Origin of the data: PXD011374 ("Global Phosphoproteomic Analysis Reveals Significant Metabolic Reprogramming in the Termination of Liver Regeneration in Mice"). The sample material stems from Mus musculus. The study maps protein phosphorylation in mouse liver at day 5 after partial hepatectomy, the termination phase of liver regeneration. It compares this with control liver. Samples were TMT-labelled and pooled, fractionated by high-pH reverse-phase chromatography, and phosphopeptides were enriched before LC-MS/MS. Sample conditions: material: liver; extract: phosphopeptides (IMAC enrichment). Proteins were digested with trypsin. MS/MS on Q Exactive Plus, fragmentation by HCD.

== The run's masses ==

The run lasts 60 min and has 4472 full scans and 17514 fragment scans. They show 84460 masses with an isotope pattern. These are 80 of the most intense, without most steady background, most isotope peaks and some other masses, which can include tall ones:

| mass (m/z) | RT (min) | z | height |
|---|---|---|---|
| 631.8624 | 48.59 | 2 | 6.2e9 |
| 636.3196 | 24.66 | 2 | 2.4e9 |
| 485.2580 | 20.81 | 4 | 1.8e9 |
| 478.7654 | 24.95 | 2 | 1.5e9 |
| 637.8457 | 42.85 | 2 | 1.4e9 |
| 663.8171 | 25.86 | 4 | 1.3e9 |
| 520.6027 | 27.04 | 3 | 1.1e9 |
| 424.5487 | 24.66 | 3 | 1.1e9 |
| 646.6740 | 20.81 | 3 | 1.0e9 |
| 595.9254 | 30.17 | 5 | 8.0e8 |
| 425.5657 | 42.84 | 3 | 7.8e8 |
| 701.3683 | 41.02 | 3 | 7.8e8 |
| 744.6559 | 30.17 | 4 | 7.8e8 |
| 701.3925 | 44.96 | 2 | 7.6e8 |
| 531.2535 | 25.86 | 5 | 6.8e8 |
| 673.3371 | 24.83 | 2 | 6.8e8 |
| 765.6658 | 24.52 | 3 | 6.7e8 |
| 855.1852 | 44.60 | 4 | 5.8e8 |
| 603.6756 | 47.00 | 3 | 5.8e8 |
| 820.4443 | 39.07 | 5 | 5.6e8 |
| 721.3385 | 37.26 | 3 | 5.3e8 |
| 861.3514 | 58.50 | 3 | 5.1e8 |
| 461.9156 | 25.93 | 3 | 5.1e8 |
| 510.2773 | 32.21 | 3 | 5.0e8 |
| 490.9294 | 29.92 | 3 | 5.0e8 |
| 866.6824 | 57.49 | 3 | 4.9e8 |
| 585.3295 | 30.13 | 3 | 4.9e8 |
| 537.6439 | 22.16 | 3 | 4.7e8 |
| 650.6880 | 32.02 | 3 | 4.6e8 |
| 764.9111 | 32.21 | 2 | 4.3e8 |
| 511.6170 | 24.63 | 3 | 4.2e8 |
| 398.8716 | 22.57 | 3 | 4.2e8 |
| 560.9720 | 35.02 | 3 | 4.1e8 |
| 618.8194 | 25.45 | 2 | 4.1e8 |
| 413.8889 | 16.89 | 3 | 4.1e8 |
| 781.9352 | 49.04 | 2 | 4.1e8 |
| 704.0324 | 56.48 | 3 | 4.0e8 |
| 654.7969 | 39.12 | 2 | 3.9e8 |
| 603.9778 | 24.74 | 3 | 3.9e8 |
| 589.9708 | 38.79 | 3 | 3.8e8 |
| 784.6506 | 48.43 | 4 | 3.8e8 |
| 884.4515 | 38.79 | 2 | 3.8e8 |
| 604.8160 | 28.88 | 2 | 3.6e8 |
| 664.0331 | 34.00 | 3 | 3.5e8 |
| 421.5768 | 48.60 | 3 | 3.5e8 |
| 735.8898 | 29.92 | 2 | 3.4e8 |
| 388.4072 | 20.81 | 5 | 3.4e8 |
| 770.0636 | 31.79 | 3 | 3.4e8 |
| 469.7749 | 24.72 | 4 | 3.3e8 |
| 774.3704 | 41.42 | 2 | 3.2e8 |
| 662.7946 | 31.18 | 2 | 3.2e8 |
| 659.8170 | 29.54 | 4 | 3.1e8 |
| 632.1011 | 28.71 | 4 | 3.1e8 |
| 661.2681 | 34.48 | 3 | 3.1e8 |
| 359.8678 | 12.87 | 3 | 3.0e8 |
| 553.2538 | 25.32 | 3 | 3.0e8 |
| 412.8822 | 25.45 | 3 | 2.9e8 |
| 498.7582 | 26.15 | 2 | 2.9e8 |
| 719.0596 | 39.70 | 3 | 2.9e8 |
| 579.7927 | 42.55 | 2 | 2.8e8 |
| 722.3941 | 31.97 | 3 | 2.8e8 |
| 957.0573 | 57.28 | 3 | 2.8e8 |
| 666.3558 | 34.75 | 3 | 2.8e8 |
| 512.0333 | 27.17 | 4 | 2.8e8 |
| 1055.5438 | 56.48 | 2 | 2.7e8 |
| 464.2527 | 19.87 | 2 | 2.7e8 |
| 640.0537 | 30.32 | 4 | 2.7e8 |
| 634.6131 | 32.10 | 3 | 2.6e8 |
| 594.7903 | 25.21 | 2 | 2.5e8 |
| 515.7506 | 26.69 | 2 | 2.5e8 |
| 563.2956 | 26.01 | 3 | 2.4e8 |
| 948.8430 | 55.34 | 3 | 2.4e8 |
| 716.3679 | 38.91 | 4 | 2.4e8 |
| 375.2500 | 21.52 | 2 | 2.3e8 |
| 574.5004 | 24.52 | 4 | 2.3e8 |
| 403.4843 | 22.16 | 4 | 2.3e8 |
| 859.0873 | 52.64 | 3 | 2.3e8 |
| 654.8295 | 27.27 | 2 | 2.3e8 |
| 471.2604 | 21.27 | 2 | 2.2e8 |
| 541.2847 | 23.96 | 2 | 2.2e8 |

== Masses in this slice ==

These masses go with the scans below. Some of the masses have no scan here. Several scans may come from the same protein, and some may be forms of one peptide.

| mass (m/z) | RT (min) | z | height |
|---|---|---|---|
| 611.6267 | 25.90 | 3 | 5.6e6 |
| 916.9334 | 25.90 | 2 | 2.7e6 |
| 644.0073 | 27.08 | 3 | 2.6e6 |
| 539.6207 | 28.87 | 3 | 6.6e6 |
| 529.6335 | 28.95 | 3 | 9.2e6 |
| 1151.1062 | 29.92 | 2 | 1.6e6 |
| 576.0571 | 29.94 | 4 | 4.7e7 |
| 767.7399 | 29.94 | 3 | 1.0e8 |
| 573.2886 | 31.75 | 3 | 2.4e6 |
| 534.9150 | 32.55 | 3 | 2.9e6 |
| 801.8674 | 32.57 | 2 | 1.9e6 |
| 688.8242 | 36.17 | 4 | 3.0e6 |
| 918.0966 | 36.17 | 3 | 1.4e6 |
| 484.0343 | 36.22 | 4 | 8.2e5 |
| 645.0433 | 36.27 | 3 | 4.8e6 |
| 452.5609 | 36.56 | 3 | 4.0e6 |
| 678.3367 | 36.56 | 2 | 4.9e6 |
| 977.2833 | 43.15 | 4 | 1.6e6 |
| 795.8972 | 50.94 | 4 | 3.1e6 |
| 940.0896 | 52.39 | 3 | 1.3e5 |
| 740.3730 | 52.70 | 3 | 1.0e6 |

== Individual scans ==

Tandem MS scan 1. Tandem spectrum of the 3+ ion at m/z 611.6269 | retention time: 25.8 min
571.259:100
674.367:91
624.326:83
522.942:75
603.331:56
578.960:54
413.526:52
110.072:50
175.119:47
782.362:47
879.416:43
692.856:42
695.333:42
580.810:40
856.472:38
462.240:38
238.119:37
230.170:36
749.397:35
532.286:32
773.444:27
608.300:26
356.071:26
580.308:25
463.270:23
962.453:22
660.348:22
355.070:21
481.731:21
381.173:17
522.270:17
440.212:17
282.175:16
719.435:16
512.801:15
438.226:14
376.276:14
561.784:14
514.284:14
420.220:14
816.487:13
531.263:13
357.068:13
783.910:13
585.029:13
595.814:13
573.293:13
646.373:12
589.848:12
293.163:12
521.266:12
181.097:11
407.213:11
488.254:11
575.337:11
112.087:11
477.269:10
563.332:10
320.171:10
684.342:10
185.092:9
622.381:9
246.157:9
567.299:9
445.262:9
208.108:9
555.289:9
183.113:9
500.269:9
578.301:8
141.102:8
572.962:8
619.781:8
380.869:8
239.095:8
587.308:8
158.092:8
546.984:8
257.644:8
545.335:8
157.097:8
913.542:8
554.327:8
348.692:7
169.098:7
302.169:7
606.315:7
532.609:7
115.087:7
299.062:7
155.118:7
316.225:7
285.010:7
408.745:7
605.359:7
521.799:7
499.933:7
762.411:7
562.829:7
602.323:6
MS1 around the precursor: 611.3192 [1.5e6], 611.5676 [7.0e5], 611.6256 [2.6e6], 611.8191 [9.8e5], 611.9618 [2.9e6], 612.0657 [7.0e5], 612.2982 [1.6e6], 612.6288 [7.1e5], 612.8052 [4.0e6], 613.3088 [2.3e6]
Potential peptides:
1. [TMT6plex]-SQSAAVT[Phospho]PSSSTSSAR (confidence 0.99)
Ions assigned:
112.09	imm(R-NH3)
158.09	y1-NH3
175.12	y1
230.17	cleaved tag
246.16	y2
420.22	y4
440.21	y9++
445.26	b2
481.73	y10-H3PO4++
514.28	b3-H2O
521.27	y5
531.26	y11-H3PO4++
575.34	a4
578.96	precursor-H3PO4+++
603.33	b4
608.30	y6
646.37	a5
674.37	b5
695.33	y7
773.44	b6
782.36	y8
856.47	b7-H3PO4
879.42	y9
962.45	y10-H3PO4

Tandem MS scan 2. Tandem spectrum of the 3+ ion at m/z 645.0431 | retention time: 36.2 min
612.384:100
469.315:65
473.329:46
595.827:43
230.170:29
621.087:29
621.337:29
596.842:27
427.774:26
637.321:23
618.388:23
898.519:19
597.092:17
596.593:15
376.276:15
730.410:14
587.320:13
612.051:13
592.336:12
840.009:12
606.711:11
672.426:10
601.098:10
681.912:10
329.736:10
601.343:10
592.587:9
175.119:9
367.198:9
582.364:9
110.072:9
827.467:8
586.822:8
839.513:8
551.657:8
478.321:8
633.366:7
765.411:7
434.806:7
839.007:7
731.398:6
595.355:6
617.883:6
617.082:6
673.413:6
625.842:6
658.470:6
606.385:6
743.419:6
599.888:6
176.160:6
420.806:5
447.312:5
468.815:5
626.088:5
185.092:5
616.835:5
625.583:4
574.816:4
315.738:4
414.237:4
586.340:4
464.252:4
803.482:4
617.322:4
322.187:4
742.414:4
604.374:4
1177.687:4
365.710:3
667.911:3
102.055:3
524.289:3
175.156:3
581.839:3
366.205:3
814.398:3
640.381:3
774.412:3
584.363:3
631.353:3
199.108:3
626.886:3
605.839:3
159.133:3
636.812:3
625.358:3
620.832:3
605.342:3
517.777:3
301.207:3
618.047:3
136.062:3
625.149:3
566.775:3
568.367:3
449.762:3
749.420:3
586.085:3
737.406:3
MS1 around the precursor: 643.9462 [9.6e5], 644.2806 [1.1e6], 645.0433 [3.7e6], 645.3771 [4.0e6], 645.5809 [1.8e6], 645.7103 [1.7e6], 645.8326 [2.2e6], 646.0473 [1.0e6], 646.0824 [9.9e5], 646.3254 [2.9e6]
Potential peptides:
1. [TMT6plex]-AK[TMT6plex]PLS[Phospho]PEAQPK[TMT6plex] (confidence 0.99)
Ions assigned:
102.06	imm(E)
230.17	cleaved tag
301.21	b1
329.74	b2++
376.28	y1
434.81	b4++
449.76	y6++
469.32	b5-H3PO4++
473.33	y2
582.36	b7-H3PO4++
584.36	y3-NH3
612.38	precursor-H3PO4+++
617.88	b8-H3PO4++
631.35	b7++
658.47	b2
672.43	y4
681.91	b9-H3PO4++
898.52	y6
1177.69	y9-H3PO4

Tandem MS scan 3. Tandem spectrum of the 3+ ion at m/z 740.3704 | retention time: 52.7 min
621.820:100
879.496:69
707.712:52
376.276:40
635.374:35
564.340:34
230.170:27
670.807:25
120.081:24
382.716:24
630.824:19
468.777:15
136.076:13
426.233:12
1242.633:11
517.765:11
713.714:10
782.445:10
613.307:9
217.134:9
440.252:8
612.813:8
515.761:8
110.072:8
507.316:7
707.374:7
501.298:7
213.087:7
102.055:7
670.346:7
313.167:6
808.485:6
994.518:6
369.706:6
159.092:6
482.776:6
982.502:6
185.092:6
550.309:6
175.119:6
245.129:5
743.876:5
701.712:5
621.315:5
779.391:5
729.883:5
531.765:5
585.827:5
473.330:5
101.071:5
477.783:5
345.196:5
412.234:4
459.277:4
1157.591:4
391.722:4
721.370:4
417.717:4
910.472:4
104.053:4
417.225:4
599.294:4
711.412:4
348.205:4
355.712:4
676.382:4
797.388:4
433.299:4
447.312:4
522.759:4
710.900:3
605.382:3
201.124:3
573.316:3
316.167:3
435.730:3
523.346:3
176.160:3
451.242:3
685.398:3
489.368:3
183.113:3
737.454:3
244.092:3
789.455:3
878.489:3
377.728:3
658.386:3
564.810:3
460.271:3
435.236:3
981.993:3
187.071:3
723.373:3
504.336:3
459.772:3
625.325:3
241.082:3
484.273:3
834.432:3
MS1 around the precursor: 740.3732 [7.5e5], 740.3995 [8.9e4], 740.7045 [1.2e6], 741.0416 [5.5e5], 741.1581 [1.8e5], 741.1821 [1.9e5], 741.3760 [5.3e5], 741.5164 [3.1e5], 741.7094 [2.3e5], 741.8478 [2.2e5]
Potential peptides:
1. [TMT6plex]-DRPPS[Phospho]SIYDPFAGMK[TMT6plex] (confidence 0.98)
Ions assigned:
104.05	imm(M)
120.08	imm(F)
136.08	imm(Y)
183.11	int. SI-H2O
185.09	int. DP-CO
201.12	int. SI
213.09	int. DP
217.13	int. PF-CO
230.17	cleaved tag
245.13	int. PF
316.17	int. PFA
345.20	b1
348.21	b4++
376.28	y1
382.72	b5-H3PO4++
391.72	y5++
426.23	b6-H3PO4++
440.25	y6++
482.78	b7-H3PO4++
484.27	b2-NH3
501.30	b2
507.32	y2
522.76	b7-H2O++
531.77	b7++
564.34	y3
621.82	b9-H3PO4++
635.37	y4
670.35	b10-H3PO4++
670.81	b9++
707.71	precursor-H3PO4+++
743.88	b11-H3PO4++
779.39	b12-H3PO4++
782.45	y5
879.50	y6
994.52	y7
1157.59	y8
1242.63	b9-H3PO4

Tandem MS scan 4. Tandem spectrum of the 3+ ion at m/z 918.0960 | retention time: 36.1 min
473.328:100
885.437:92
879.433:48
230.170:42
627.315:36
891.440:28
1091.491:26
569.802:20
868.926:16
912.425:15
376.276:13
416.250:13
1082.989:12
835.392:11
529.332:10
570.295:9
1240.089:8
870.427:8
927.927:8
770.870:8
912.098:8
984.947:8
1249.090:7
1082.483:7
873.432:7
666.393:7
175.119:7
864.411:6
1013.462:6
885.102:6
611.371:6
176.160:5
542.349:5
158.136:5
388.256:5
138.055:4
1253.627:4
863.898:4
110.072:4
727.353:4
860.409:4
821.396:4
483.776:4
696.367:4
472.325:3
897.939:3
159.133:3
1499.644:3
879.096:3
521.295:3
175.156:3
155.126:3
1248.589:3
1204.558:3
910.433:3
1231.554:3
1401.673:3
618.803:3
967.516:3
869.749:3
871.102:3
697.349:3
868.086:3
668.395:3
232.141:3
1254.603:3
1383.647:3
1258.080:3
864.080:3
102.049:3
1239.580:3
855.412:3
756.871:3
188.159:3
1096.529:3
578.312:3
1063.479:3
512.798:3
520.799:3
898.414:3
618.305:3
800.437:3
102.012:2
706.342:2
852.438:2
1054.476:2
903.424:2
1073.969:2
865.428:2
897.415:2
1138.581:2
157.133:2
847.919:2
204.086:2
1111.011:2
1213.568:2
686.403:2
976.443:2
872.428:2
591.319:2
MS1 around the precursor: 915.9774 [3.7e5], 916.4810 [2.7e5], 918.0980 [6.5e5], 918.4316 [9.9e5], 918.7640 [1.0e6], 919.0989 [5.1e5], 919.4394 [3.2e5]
Potential peptides:
1. [TMT6plex]-WLHSGRGDDASEEGQNGSS[Phospho]PK[TMT6plex] (confidence 0.95)
Ions assigned:
110.07	imm(H)
230.17	cleaved tag
376.28	y1
388.26	a1
416.25	b1
473.33	y2
483.78	b6++
529.33	b2
542.35	y3-H3PO4
569.80	b8++
618.31	b9-H2O++
618.80	b9-NH3++
627.32	b9++
666.39	b3
686.40	y5-H3PO4
697.35	b11-H2O++
706.34	b11++
727.35	y4
770.87	b12++
800.44	y6-H3PO4
835.39	b13++
863.90	b14++
885.44	precursor-H3PO4+++
898.41	y6
912.10	precursor-H2O+++
912.43	precursor-NH3+++
927.93	b15++
976.44	b16-NH3++
984.95	b16++
1013.46	b17++
1063.48	y19-H3PO4++
1091.49	b19-H3PO4++
1138.58	b8
1253.63	b9
1401.67	y12-H3PO4
1499.64	y12

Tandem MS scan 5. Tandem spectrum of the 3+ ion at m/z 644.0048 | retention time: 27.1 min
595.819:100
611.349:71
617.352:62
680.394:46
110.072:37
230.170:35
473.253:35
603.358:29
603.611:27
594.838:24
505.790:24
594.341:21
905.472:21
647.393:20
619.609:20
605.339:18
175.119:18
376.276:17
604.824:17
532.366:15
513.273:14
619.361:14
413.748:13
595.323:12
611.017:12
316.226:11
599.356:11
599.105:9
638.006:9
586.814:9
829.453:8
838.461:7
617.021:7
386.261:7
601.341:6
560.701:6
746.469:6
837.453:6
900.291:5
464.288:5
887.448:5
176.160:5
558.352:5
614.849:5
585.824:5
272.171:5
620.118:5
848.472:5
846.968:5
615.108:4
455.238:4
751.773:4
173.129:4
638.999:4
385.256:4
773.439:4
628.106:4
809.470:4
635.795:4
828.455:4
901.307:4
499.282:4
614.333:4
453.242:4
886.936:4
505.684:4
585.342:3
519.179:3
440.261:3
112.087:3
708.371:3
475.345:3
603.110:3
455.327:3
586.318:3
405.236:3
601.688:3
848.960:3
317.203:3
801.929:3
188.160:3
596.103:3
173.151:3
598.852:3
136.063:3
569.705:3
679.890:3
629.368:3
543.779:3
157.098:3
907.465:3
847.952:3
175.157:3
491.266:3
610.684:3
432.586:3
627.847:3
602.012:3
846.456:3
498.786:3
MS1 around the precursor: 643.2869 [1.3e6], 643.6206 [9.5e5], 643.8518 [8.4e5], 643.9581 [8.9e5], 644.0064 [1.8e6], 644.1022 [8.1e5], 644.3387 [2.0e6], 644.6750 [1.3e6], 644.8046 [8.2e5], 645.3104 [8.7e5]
Potential peptides:
1. [TMT6plex]-SSS[Phospho]PK[TMT6plex]PQGC[Carbamidomethyl]SK[TMT6plex] (confidence 0.65)
2. [TMT6plex]-SS[Phospho]SPK[TMT6plex]PQGC[Carbamidomethyl]SK[TMT6plex] (confidence 0.15)
Ions assigned, taking the likeliest candidate:
230.17	cleaved tag
317.20	b1
376.28	y1
453.24	y6++
464.29	b5-H3PO4++
473.25	b3-H3PO4
513.27	b5++
611.35	precursor-H3PO4+++
638.01	precursor-H2O+++
680.39	y8++
905.47	y6

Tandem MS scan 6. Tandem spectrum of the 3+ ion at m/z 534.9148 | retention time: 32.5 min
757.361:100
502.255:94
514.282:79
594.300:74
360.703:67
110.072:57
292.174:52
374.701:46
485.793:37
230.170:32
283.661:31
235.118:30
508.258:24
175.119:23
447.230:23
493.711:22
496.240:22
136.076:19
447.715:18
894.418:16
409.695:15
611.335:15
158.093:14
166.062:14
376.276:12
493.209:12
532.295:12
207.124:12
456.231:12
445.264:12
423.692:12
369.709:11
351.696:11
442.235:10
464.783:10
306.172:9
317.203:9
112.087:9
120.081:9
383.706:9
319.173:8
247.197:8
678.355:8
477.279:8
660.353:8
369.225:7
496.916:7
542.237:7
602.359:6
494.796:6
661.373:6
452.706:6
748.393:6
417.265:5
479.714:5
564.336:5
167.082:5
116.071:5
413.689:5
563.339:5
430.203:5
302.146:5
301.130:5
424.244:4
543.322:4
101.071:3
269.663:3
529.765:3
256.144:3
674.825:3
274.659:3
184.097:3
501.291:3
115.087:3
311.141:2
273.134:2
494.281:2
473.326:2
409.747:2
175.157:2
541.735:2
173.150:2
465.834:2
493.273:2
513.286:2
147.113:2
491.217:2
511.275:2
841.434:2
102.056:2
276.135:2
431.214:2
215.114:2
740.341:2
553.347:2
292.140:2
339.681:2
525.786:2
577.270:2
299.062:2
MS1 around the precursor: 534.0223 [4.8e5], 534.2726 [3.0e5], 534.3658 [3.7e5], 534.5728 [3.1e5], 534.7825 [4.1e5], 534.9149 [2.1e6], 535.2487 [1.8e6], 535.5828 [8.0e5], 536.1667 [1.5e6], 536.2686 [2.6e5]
Potential peptides:
1. [TMT6plex]-SQS[Phospho]PHYFQSGR (confidence 0.99)
Ions assigned:
101.07	imm(Q)
110.07	imm(H)
112.09	imm(R-NH3)
120.08	imm(F)
136.08	imm(Y)
158.09	y1-NH3
175.12	y1
207.12	int. PH-CO
215.11	y2-NH3
230.17	cleaved tag
235.12	int. PH
273.13	int. HY-CO
276.14	int. FQ
301.13	int. HY
302.15	y3-NH3
311.14	int. YF
317.20	b1
319.17	y3
374.70	b5-H3PO4++
417.27	a2
423.69	b5++
430.20	y4-NH3
445.26	b2
447.23	y4
447.72	y7++
456.23	b6-H3PO4++
496.24	y8++
502.26	precursor-H3PO4+++
514.28	b3-H3PO4
529.77	b7-H3PO4++
577.27	y5-NH3
594.30	y5
611.34	b4-H3PO4
740.34	y6-NH3
748.39	b5-H3PO4
757.36	y6
894.42	y7

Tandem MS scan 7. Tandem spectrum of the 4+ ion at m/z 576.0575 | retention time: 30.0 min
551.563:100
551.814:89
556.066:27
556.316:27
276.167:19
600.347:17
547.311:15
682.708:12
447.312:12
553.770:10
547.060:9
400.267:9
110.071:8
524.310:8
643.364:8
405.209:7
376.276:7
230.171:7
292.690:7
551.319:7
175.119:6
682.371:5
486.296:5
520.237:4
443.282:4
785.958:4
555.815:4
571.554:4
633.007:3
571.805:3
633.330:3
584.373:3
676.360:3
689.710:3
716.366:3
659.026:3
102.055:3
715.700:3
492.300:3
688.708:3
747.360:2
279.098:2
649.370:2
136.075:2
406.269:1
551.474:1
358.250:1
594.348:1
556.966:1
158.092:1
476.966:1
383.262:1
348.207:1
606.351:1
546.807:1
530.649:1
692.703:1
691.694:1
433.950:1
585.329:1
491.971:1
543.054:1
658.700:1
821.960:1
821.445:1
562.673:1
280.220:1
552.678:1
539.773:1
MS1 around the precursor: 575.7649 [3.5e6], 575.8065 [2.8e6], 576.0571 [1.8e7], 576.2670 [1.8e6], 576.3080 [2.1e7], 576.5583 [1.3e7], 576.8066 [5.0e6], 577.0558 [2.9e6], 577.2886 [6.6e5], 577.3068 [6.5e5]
Potential peptides:
1. [TMT6plex]-K[TMT6plex]QK[TMT6plex]GS[Phospho]EENLDETR (confidence 0.99)
Ions assigned:
102.06	imm(E)
158.09	y1-NH3
175.12	y1
230.17	cleaved tag
276.17	y2
358.25	b2++
405.21	y3
520.24	y4
551.56	precursor-H3PO4++++
551.81	precursor-H3PO4++++ isotope
556.97	b8+++
571.55	precursor-H2O++++
571.81	precursor-NH3++++
633.01	b10+++
633.33	y5
747.36	y6
785.96	b8-H3PO4++

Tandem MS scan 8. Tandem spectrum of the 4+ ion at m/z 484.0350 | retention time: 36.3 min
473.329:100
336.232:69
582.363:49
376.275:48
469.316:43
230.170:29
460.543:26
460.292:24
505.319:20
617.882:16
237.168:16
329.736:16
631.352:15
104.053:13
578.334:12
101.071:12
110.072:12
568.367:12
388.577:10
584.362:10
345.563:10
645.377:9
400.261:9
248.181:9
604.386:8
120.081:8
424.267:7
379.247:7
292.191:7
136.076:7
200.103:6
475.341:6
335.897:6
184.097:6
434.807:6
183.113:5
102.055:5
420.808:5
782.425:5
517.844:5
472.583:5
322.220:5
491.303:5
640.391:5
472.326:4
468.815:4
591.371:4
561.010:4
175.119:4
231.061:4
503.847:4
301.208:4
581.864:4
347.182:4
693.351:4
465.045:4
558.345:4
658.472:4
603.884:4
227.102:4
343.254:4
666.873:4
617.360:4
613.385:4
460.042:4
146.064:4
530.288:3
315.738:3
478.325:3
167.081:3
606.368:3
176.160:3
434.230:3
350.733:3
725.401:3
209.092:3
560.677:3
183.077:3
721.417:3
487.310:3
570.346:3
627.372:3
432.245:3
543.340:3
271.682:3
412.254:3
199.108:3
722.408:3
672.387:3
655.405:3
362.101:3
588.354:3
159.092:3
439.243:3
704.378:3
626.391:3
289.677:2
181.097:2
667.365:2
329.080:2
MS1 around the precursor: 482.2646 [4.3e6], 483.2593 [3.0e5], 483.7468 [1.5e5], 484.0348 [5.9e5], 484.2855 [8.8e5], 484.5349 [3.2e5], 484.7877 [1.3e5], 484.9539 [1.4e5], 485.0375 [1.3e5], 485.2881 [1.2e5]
The same neutral mass as scan 2, at another charge and at about the same time. Shared peaks include that scan's b1, b2, b2++, b4++, b7++, y1 and y2.
Potential peptides:
1. [TMT6plex]-AK[TMT6plex]PLS[Phospho]PEAQPK[TMT6plex] (confidence 0.99)
Ions assigned:
101.07	imm(Q)
102.06	imm(E)
230.17	cleaved tag
237.17	y2++
301.21	b1
329.74	b2++
376.28	y1
434.81	b4++
469.32	b5-H3PO4++
473.33	y2
517.84	b6-H3PO4++
582.36	b7-H3PO4++
584.36	y3-NH3
617.88	b8-H3PO4++
631.35	b7++
655.41	y4-NH3
658.47	b2
666.87	b8++

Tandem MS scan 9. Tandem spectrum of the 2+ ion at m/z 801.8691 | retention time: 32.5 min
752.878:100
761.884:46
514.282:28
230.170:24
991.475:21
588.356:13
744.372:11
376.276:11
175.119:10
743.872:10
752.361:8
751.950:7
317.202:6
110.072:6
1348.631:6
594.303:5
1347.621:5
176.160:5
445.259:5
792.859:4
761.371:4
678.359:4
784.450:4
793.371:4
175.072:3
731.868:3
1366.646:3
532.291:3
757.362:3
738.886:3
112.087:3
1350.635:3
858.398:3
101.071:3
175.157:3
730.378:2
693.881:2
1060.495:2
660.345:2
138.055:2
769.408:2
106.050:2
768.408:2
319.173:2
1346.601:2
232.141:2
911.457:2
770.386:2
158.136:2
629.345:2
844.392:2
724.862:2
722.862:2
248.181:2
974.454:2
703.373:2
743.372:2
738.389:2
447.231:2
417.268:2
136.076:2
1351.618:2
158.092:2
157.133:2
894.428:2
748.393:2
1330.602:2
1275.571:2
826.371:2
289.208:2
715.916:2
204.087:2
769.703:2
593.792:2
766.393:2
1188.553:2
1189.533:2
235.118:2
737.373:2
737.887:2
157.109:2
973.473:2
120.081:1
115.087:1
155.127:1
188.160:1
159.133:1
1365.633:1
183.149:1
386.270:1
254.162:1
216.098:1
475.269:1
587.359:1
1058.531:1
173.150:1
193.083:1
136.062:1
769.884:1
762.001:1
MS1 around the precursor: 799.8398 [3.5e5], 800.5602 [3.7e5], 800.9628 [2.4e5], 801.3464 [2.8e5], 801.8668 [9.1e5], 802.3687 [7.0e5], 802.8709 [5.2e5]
Same neutral mass as scan 6, at another charge and at about the same time. Recurring here: that scan's b1, b2, y1, y3, y4, y5, y6 and y7.
Potential peptides:
1. [TMT6plex]-SQS[Phospho]PHYFQSGR (confidence 0.99)
Ions assigned:
101.07	imm(Q)
110.07	imm(H)
112.09	imm(R-NH3)
120.08	imm(F)
136.08	imm(Y)
157.11	y1-H2O
158.09	y1-NH3
175.12	y1
216.10	int. QS
230.17	cleaved tag
232.14	y2
235.12	int. PH
289.21	a1
317.20	b1
319.17	y3
417.27	a2
445.26	b2
447.23	y4
514.28	b3-H3PO4
593.79	b8-H3PO4++
594.30	y5
748.39	b5-H3PO4
752.88	precursor-H3PO4++
757.36	y6
792.86	precursor-H2O++
894.43	y7
911.46	b6-H3PO4
973.47	y8-H2O
974.45	y8-NH3
991.48	y8
1058.53	b7-H3PO4
1060.50	y9-H3PO4
1188.55	y10-H3PO4

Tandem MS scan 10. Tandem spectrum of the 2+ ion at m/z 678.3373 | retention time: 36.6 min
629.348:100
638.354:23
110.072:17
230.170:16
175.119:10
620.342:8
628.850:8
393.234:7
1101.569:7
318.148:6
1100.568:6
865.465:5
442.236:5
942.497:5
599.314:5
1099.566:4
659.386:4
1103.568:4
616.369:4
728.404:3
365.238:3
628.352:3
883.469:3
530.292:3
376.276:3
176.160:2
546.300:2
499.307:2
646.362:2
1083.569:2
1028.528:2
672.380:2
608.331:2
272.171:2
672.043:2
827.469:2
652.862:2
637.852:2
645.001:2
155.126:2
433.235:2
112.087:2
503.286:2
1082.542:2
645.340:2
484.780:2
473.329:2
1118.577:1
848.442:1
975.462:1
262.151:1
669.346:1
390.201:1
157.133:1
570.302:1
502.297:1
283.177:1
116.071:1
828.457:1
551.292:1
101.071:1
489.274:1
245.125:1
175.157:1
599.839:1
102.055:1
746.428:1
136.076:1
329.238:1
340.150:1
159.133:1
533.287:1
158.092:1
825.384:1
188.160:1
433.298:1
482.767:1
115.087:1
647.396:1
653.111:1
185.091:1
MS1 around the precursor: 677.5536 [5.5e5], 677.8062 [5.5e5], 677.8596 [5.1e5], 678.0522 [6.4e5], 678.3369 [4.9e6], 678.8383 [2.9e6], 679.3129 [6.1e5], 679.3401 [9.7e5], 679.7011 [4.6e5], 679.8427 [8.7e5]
Potential peptides:
1. [TMT6plex]-YHS[Phospho]LGNISR (confidence 0.99)
Ions assigned:
110.07	imm(H)
112.09	imm(R-NH3)
136.08	imm(Y)
158.09	y1-NH3
175.12	y1
230.17	cleaved tag
245.13	y2-NH3
262.15	y2
365.24	a1
393.23	b1
433.24	y8-H3PO4++
442.24	b6-H3PO4++
489.27	y4
502.30	a2
530.29	b2
546.30	y5
599.31	b3-H3PO4
629.35	precursor-H3PO4++
659.39	y6
728.40	y7-H3PO4
865.47	y8-H3PO4
883.47	b6-H3PO4
1083.57	b8-H3PO4

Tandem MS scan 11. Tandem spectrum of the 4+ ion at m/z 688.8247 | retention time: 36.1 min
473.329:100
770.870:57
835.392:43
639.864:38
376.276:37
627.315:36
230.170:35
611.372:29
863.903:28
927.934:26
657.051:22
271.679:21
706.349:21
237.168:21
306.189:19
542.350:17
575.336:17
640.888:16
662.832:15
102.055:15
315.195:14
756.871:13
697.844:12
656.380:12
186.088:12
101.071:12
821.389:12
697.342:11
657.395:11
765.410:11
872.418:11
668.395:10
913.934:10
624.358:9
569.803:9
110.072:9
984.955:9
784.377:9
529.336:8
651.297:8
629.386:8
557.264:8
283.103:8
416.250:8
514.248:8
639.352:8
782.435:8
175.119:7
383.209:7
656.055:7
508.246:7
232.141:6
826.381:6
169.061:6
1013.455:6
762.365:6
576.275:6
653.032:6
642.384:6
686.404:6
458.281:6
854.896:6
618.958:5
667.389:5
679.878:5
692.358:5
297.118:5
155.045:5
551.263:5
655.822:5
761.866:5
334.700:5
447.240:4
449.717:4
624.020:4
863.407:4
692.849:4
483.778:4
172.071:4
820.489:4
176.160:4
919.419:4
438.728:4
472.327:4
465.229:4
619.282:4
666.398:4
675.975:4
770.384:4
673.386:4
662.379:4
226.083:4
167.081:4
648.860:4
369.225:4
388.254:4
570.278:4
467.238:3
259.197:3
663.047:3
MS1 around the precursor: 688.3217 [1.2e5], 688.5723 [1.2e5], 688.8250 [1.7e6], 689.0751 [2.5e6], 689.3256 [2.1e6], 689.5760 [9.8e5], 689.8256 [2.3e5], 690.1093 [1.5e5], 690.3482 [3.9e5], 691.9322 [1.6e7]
Same neutral mass as scan 4, in a different charge state and at about the same time. Shared peaks include scan 4's b12++, b13++, b14++, b15++, b16++, b17++, y1 and y2.
Potential peptides:
1. [TMT6plex]-WLHSGRGDDASEEGQNGSS[Phospho]PK[TMT6plex] (confidence 0.99)
Ions assigned:
101.07	imm(Q)
102.06	imm(E)
110.07	imm(H)
172.07	int. NG
186.09	int. GQ
230.17	cleaved tag
237.17	y2++
271.68	y3-H3PO4++
315.20	y4-H3PO4++
376.28	y1
388.25	a1
416.25	b1
449.72	y6++
473.33	y2
483.78	b6++
514.25	b12+++
529.34	b2
542.35	y3-H3PO4
557.26	b13+++
569.80	b8++
576.28	b14+++
618.96	b15+++
627.32	b9++
629.39	y4-H3PO4
662.83	b10++
666.40	b3
675.98	b17+++
686.40	y5-H3PO4
697.34	b11-H2O++
697.84	b11-NH3++
706.35	b11++
761.87	b12-H2O++
762.37	b12-NH3++
770.87	b12++
784.38	y5
826.38	b13-H2O++
835.39	b13++
854.90	b14-H2O++
863.90	b14++
919.42	b15-NH3++
927.93	b15++
984.96	b16++
1013.46	b17++

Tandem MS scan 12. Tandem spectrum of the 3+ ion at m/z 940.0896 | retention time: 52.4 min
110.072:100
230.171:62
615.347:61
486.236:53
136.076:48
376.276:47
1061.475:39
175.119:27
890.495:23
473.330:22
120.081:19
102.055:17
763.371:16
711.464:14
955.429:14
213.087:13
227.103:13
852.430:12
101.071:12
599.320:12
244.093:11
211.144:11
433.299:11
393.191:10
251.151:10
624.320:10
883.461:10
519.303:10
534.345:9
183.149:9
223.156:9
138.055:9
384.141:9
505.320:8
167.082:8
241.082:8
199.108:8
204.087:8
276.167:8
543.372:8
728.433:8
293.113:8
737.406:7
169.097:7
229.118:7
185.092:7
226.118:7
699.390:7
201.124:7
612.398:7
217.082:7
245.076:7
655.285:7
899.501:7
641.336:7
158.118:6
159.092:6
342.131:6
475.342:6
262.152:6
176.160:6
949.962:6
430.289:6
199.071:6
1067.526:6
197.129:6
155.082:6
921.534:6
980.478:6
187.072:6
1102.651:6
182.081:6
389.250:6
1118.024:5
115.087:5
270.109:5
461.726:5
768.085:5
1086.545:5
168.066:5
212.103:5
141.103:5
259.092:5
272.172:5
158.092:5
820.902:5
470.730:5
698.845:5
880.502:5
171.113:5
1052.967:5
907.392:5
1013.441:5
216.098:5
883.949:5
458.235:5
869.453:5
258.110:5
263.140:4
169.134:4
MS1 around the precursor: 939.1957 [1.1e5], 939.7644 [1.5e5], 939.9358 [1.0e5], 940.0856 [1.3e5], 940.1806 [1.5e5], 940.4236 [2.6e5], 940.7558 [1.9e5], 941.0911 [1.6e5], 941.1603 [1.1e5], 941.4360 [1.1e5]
Potential peptides:
1. [TMT6plex]-SLLS[Phospho]VSSGM[Oxidation]EGDNEDNEIPEITR via the M+1 peak (confidence 0.50)
2. [TMT6plex]-SLLS[Phospho]VSSGM[Oxidation]EGDN[Deamidated]EDNEIPEITR (confidence 0.20)
3. [TMT6plex]-SLLSVS[Phospho]SGM[Oxidation]EGDNEDNEIPEITR via the M+1 peak (confidence 0.10)
4. [TMT6plex]-SLLSVSS[Phospho]GM[Oxidation]EGDNEDNEIPEITR via the M+1 peak (confidence 0.05)
Ions assigned, taking the likeliest candidate:
102.06	imm(E)
158.09	y1-NH3
175.12	y1
230.17	cleaved tag
276.17	y2
389.25	y3
430.29	b2
543.37	b3
612.40	b4-H3PO4
615.35	y5
711.46	b5-H3PO4
728.43	y6
1086.55	y9

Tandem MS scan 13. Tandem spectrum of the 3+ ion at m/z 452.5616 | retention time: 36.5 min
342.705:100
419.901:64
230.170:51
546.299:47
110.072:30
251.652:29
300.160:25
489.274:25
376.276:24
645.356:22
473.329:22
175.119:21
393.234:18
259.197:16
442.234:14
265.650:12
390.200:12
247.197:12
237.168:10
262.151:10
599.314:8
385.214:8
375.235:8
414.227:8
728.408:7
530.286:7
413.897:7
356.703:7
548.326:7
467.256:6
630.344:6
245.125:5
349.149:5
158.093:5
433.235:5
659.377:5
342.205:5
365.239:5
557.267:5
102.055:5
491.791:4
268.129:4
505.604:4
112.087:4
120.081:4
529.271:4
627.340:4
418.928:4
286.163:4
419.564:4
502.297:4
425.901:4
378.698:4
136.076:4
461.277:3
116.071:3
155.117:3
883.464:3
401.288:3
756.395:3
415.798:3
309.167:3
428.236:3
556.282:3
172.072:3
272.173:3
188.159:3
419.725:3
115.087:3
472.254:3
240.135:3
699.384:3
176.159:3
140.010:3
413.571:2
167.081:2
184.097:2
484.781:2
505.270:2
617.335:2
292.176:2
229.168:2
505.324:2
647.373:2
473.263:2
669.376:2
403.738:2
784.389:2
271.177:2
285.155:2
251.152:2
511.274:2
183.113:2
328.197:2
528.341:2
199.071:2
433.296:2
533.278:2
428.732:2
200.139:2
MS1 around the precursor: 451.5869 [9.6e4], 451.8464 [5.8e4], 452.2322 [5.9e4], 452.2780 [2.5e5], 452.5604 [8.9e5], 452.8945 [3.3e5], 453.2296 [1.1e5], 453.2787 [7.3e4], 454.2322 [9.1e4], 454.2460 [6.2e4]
The same neutral mass as scan 10, in a different charge state and at about the same time. The peaks in common include that scan's b1, y1, y2, y4, y5 and y6.
Potential peptides:
1. [TMT6plex]-YHS[Phospho]LGNISR (confidence 0.99)
Ions assigned:
110.07	imm(H)
112.09	imm(R-NH3)
136.08	imm(Y)
158.09	y1-NH3
172.07	int. GN
175.12	y1
230.17	cleaved tag
245.13	y2-NH3
262.15	y2
265.65	b2++
285.16	int. LGN
300.16	b3-H3PO4++
349.15	b3++
356.70	b4-H3PO4++
365.24	a1
375.24	y3
385.21	b5-H3PO4++
393.23	b1
419.90	precursor-H3PO4+++
433.24	y8-H3PO4++
442.23	b6-H3PO4++
472.25	y4-NH3
489.27	y4
502.30	a2
529.27	y5-NH3
546.30	y5
599.31	b3-H3PO4
659.38	y6
728.41	y7-H3PO4
883.46	b6-H3PO4

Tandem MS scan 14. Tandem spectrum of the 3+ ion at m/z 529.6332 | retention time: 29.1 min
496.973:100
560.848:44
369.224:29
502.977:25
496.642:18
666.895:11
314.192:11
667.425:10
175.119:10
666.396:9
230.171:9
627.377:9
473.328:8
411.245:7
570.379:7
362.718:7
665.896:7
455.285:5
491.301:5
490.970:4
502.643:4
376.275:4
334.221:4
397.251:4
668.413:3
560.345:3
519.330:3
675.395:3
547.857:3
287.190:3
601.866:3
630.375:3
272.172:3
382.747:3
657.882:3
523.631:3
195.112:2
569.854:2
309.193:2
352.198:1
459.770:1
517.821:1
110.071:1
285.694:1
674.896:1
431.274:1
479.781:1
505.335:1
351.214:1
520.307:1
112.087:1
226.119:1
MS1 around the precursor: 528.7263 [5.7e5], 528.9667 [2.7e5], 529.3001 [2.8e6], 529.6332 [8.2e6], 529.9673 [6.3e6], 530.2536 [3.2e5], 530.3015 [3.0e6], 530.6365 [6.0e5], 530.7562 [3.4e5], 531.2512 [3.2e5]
Potential peptides:
1. [TMT6plex]-GPAPQK[TMT6plex]T[Phospho]PPR (confidence 0.99)
Ions assigned:
112.09	imm(R-NH3)
175.12	y1
195.11	int. PP
226.12	int. PQ
230.17	cleaved tag
272.17	y2
287.19	b1
351.21	y3-H2O
352.20	y3-NH3
369.22	y3
455.29	b3
496.97	precursor-H3PO4+++
517.82	y7-H3PO4++
519.33	b6++
523.63	precursor-H2O+++
560.85	b7-H3PO4++
601.87	y9-H3PO4++

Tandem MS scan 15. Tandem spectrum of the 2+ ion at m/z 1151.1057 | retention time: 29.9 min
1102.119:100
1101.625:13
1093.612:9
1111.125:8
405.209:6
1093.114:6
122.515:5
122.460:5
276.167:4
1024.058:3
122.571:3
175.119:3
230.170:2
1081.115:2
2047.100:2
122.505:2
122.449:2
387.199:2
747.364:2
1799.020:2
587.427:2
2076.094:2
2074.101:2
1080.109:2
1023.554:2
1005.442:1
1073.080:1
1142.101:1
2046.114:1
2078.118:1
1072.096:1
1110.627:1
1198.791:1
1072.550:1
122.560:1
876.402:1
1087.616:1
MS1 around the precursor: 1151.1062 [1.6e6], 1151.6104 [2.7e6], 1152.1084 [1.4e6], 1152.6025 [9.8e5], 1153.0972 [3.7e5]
Same neutral mass as scan 7, at another charge and at about the same time. The peaks in common include that scan's y1, y2, y3 and y6.
Potential peptides:
1. [TMT6plex]-K[TMT6plex]QK[TMT6plex]GS[Phospho]EENLDETR (confidence 0.99)
Ions assigned:
175.12	y1
230.17	cleaved tag
276.17	y2
387.20	y3-H2O
405.21	y3
587.43	b1
747.36	y6
876.40	y7
1005.44	y8
1102.12	precursor-H3PO4++
1142.10	precursor-H2O++
1198.79	b5-H3PO4
1799.02	b10-H3PO4

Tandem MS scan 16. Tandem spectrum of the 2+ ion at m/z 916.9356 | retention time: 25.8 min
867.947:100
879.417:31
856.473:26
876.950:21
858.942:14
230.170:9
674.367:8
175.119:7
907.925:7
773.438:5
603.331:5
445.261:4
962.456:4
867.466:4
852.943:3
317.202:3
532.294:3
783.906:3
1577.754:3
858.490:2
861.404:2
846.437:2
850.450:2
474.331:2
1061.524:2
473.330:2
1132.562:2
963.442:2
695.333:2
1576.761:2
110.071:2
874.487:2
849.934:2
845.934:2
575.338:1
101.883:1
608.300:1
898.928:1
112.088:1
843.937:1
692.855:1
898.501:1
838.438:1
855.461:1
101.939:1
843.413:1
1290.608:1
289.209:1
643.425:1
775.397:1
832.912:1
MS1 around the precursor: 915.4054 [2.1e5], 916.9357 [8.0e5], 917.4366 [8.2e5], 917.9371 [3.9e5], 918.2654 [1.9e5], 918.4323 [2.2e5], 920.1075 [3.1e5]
Same neutral mass as scan 1, in a different charge state and at about the same time. Recurring here: scan 1's b2, b4, b5, b6, y1, y6, y7 and y9.
Potential peptides:
1. [TMT6plex]-SQSAAVT[Phospho]PSSSTSSAR (confidence 0.90)
2. [TMT6plex]-SQSAAVTPS[Phospho]SSTSSAR (confidence 0.05)
Ions assigned, taking the likeliest candidate:
112.09	imm(R-NH3)
175.12	y1
230.17	cleaved tag
289.21	a1
317.20	b1
445.26	b2
532.29	b3
575.34	a4
603.33	b4
608.30	y6
674.37	b5
695.33	y7
773.44	b6
856.47	b7-H3PO4
861.40	y9-H2O
867.95	precursor-H3PO4++
879.42	y9
907.93	precursor-H2O++
962.46	y10-H3PO4
1061.52	y11-H3PO4
1132.56	y12-H3PO4

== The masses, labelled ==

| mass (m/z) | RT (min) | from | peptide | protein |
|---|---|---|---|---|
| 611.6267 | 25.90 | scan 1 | [TMT6plex]-SQSAAVT[Phospho]PSSSTSSAR | Adrm1 |
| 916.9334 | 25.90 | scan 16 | [TMT6plex]-SQSAAVT[Phospho]PSSSTSSAR (site uncertain) | Adrm1 |
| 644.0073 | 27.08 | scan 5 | [TMT6plex]-SSS[Phospho]PK[TMT6plex]PQGC[Carbamidomethyl]SK[TMT6plex] (uncertain) | Gpatch8, if the peptide is right |
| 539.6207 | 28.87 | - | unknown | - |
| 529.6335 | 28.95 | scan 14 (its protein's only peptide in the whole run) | [TMT6plex]-GPAPQK[TMT6plex]T[Phospho]PPR | Sec24a (rests on one peptide) |
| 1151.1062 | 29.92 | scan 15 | [TMT6plex]-K[TMT6plex]QK[TMT6plex]GS[Phospho]EENLDETR | Add1 |
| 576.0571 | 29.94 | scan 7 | [TMT6plex]-K[TMT6plex]QK[TMT6plex]GS[Phospho]EENLDETR | Add1 |
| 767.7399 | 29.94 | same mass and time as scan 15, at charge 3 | [TMT6plex]-K[TMT6plex]QK[TMT6plex]GS[Phospho]EENLDETR | Add1 |
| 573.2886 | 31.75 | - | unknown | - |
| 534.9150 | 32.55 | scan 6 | [TMT6plex]-SQS[Phospho]PHYFQSGR | Gpatch8 |
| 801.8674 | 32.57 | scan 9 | [TMT6plex]-SQS[Phospho]PHYFQSGR | Gpatch8 |
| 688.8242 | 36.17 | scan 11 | [TMT6plex]-WLHSGRGDDASEEGQNGSS[Phospho]PK[TMT6plex] | Add1 |
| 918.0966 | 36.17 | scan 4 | [TMT6plex]-WLHSGRGDDASEEGQNGSS[Phospho]PK[TMT6plex] | Add1 |
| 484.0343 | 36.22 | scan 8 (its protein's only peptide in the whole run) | [TMT6plex]-AK[TMT6plex]PLS[Phospho]PEAQPK[TMT6plex] | Rbm33 (rests on one peptide) |
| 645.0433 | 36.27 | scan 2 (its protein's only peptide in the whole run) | [TMT6plex]-AK[TMT6plex]PLS[Phospho]PEAQPK[TMT6plex] | Rbm33 (rests on one peptide) |
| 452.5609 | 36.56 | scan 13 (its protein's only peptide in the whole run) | [TMT6plex]-YHS[Phospho]LGNISR | Dmwd (rests on one peptide) |
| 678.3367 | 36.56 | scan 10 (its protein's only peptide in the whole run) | [TMT6plex]-YHS[Phospho]LGNISR | Dmwd (rests on one peptide) |
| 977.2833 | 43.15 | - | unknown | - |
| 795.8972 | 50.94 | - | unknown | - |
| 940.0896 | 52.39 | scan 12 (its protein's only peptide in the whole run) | [TMT6plex]-SLLS[Phospho]VSSGM[Oxidation]EGDNEDNEIPEITR via the M+1 peak (modification uncertain) | Pik3ap1 (rests on one peptide) |
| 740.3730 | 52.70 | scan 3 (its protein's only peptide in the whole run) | [TMT6plex]-DRPPS[Phospho]SIYDPFAGMK[TMT6plex] | Pik3ap1 (rests on one peptide) |

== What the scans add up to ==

- Scans 3 and 12: 2 peptides of Phosphoinositide 3-kinase adapter protein 1 (Pik3ap1, Q9EQ32). These scans cover residues 587-601 and 734-756 of its 811 residues.
- Scans 4, 7, 11 and 15: 2 peptides of Alpha-adducin (Add1, Q9QYC0). These scans cover residues 447-467 and 582-594 of its 735 residues.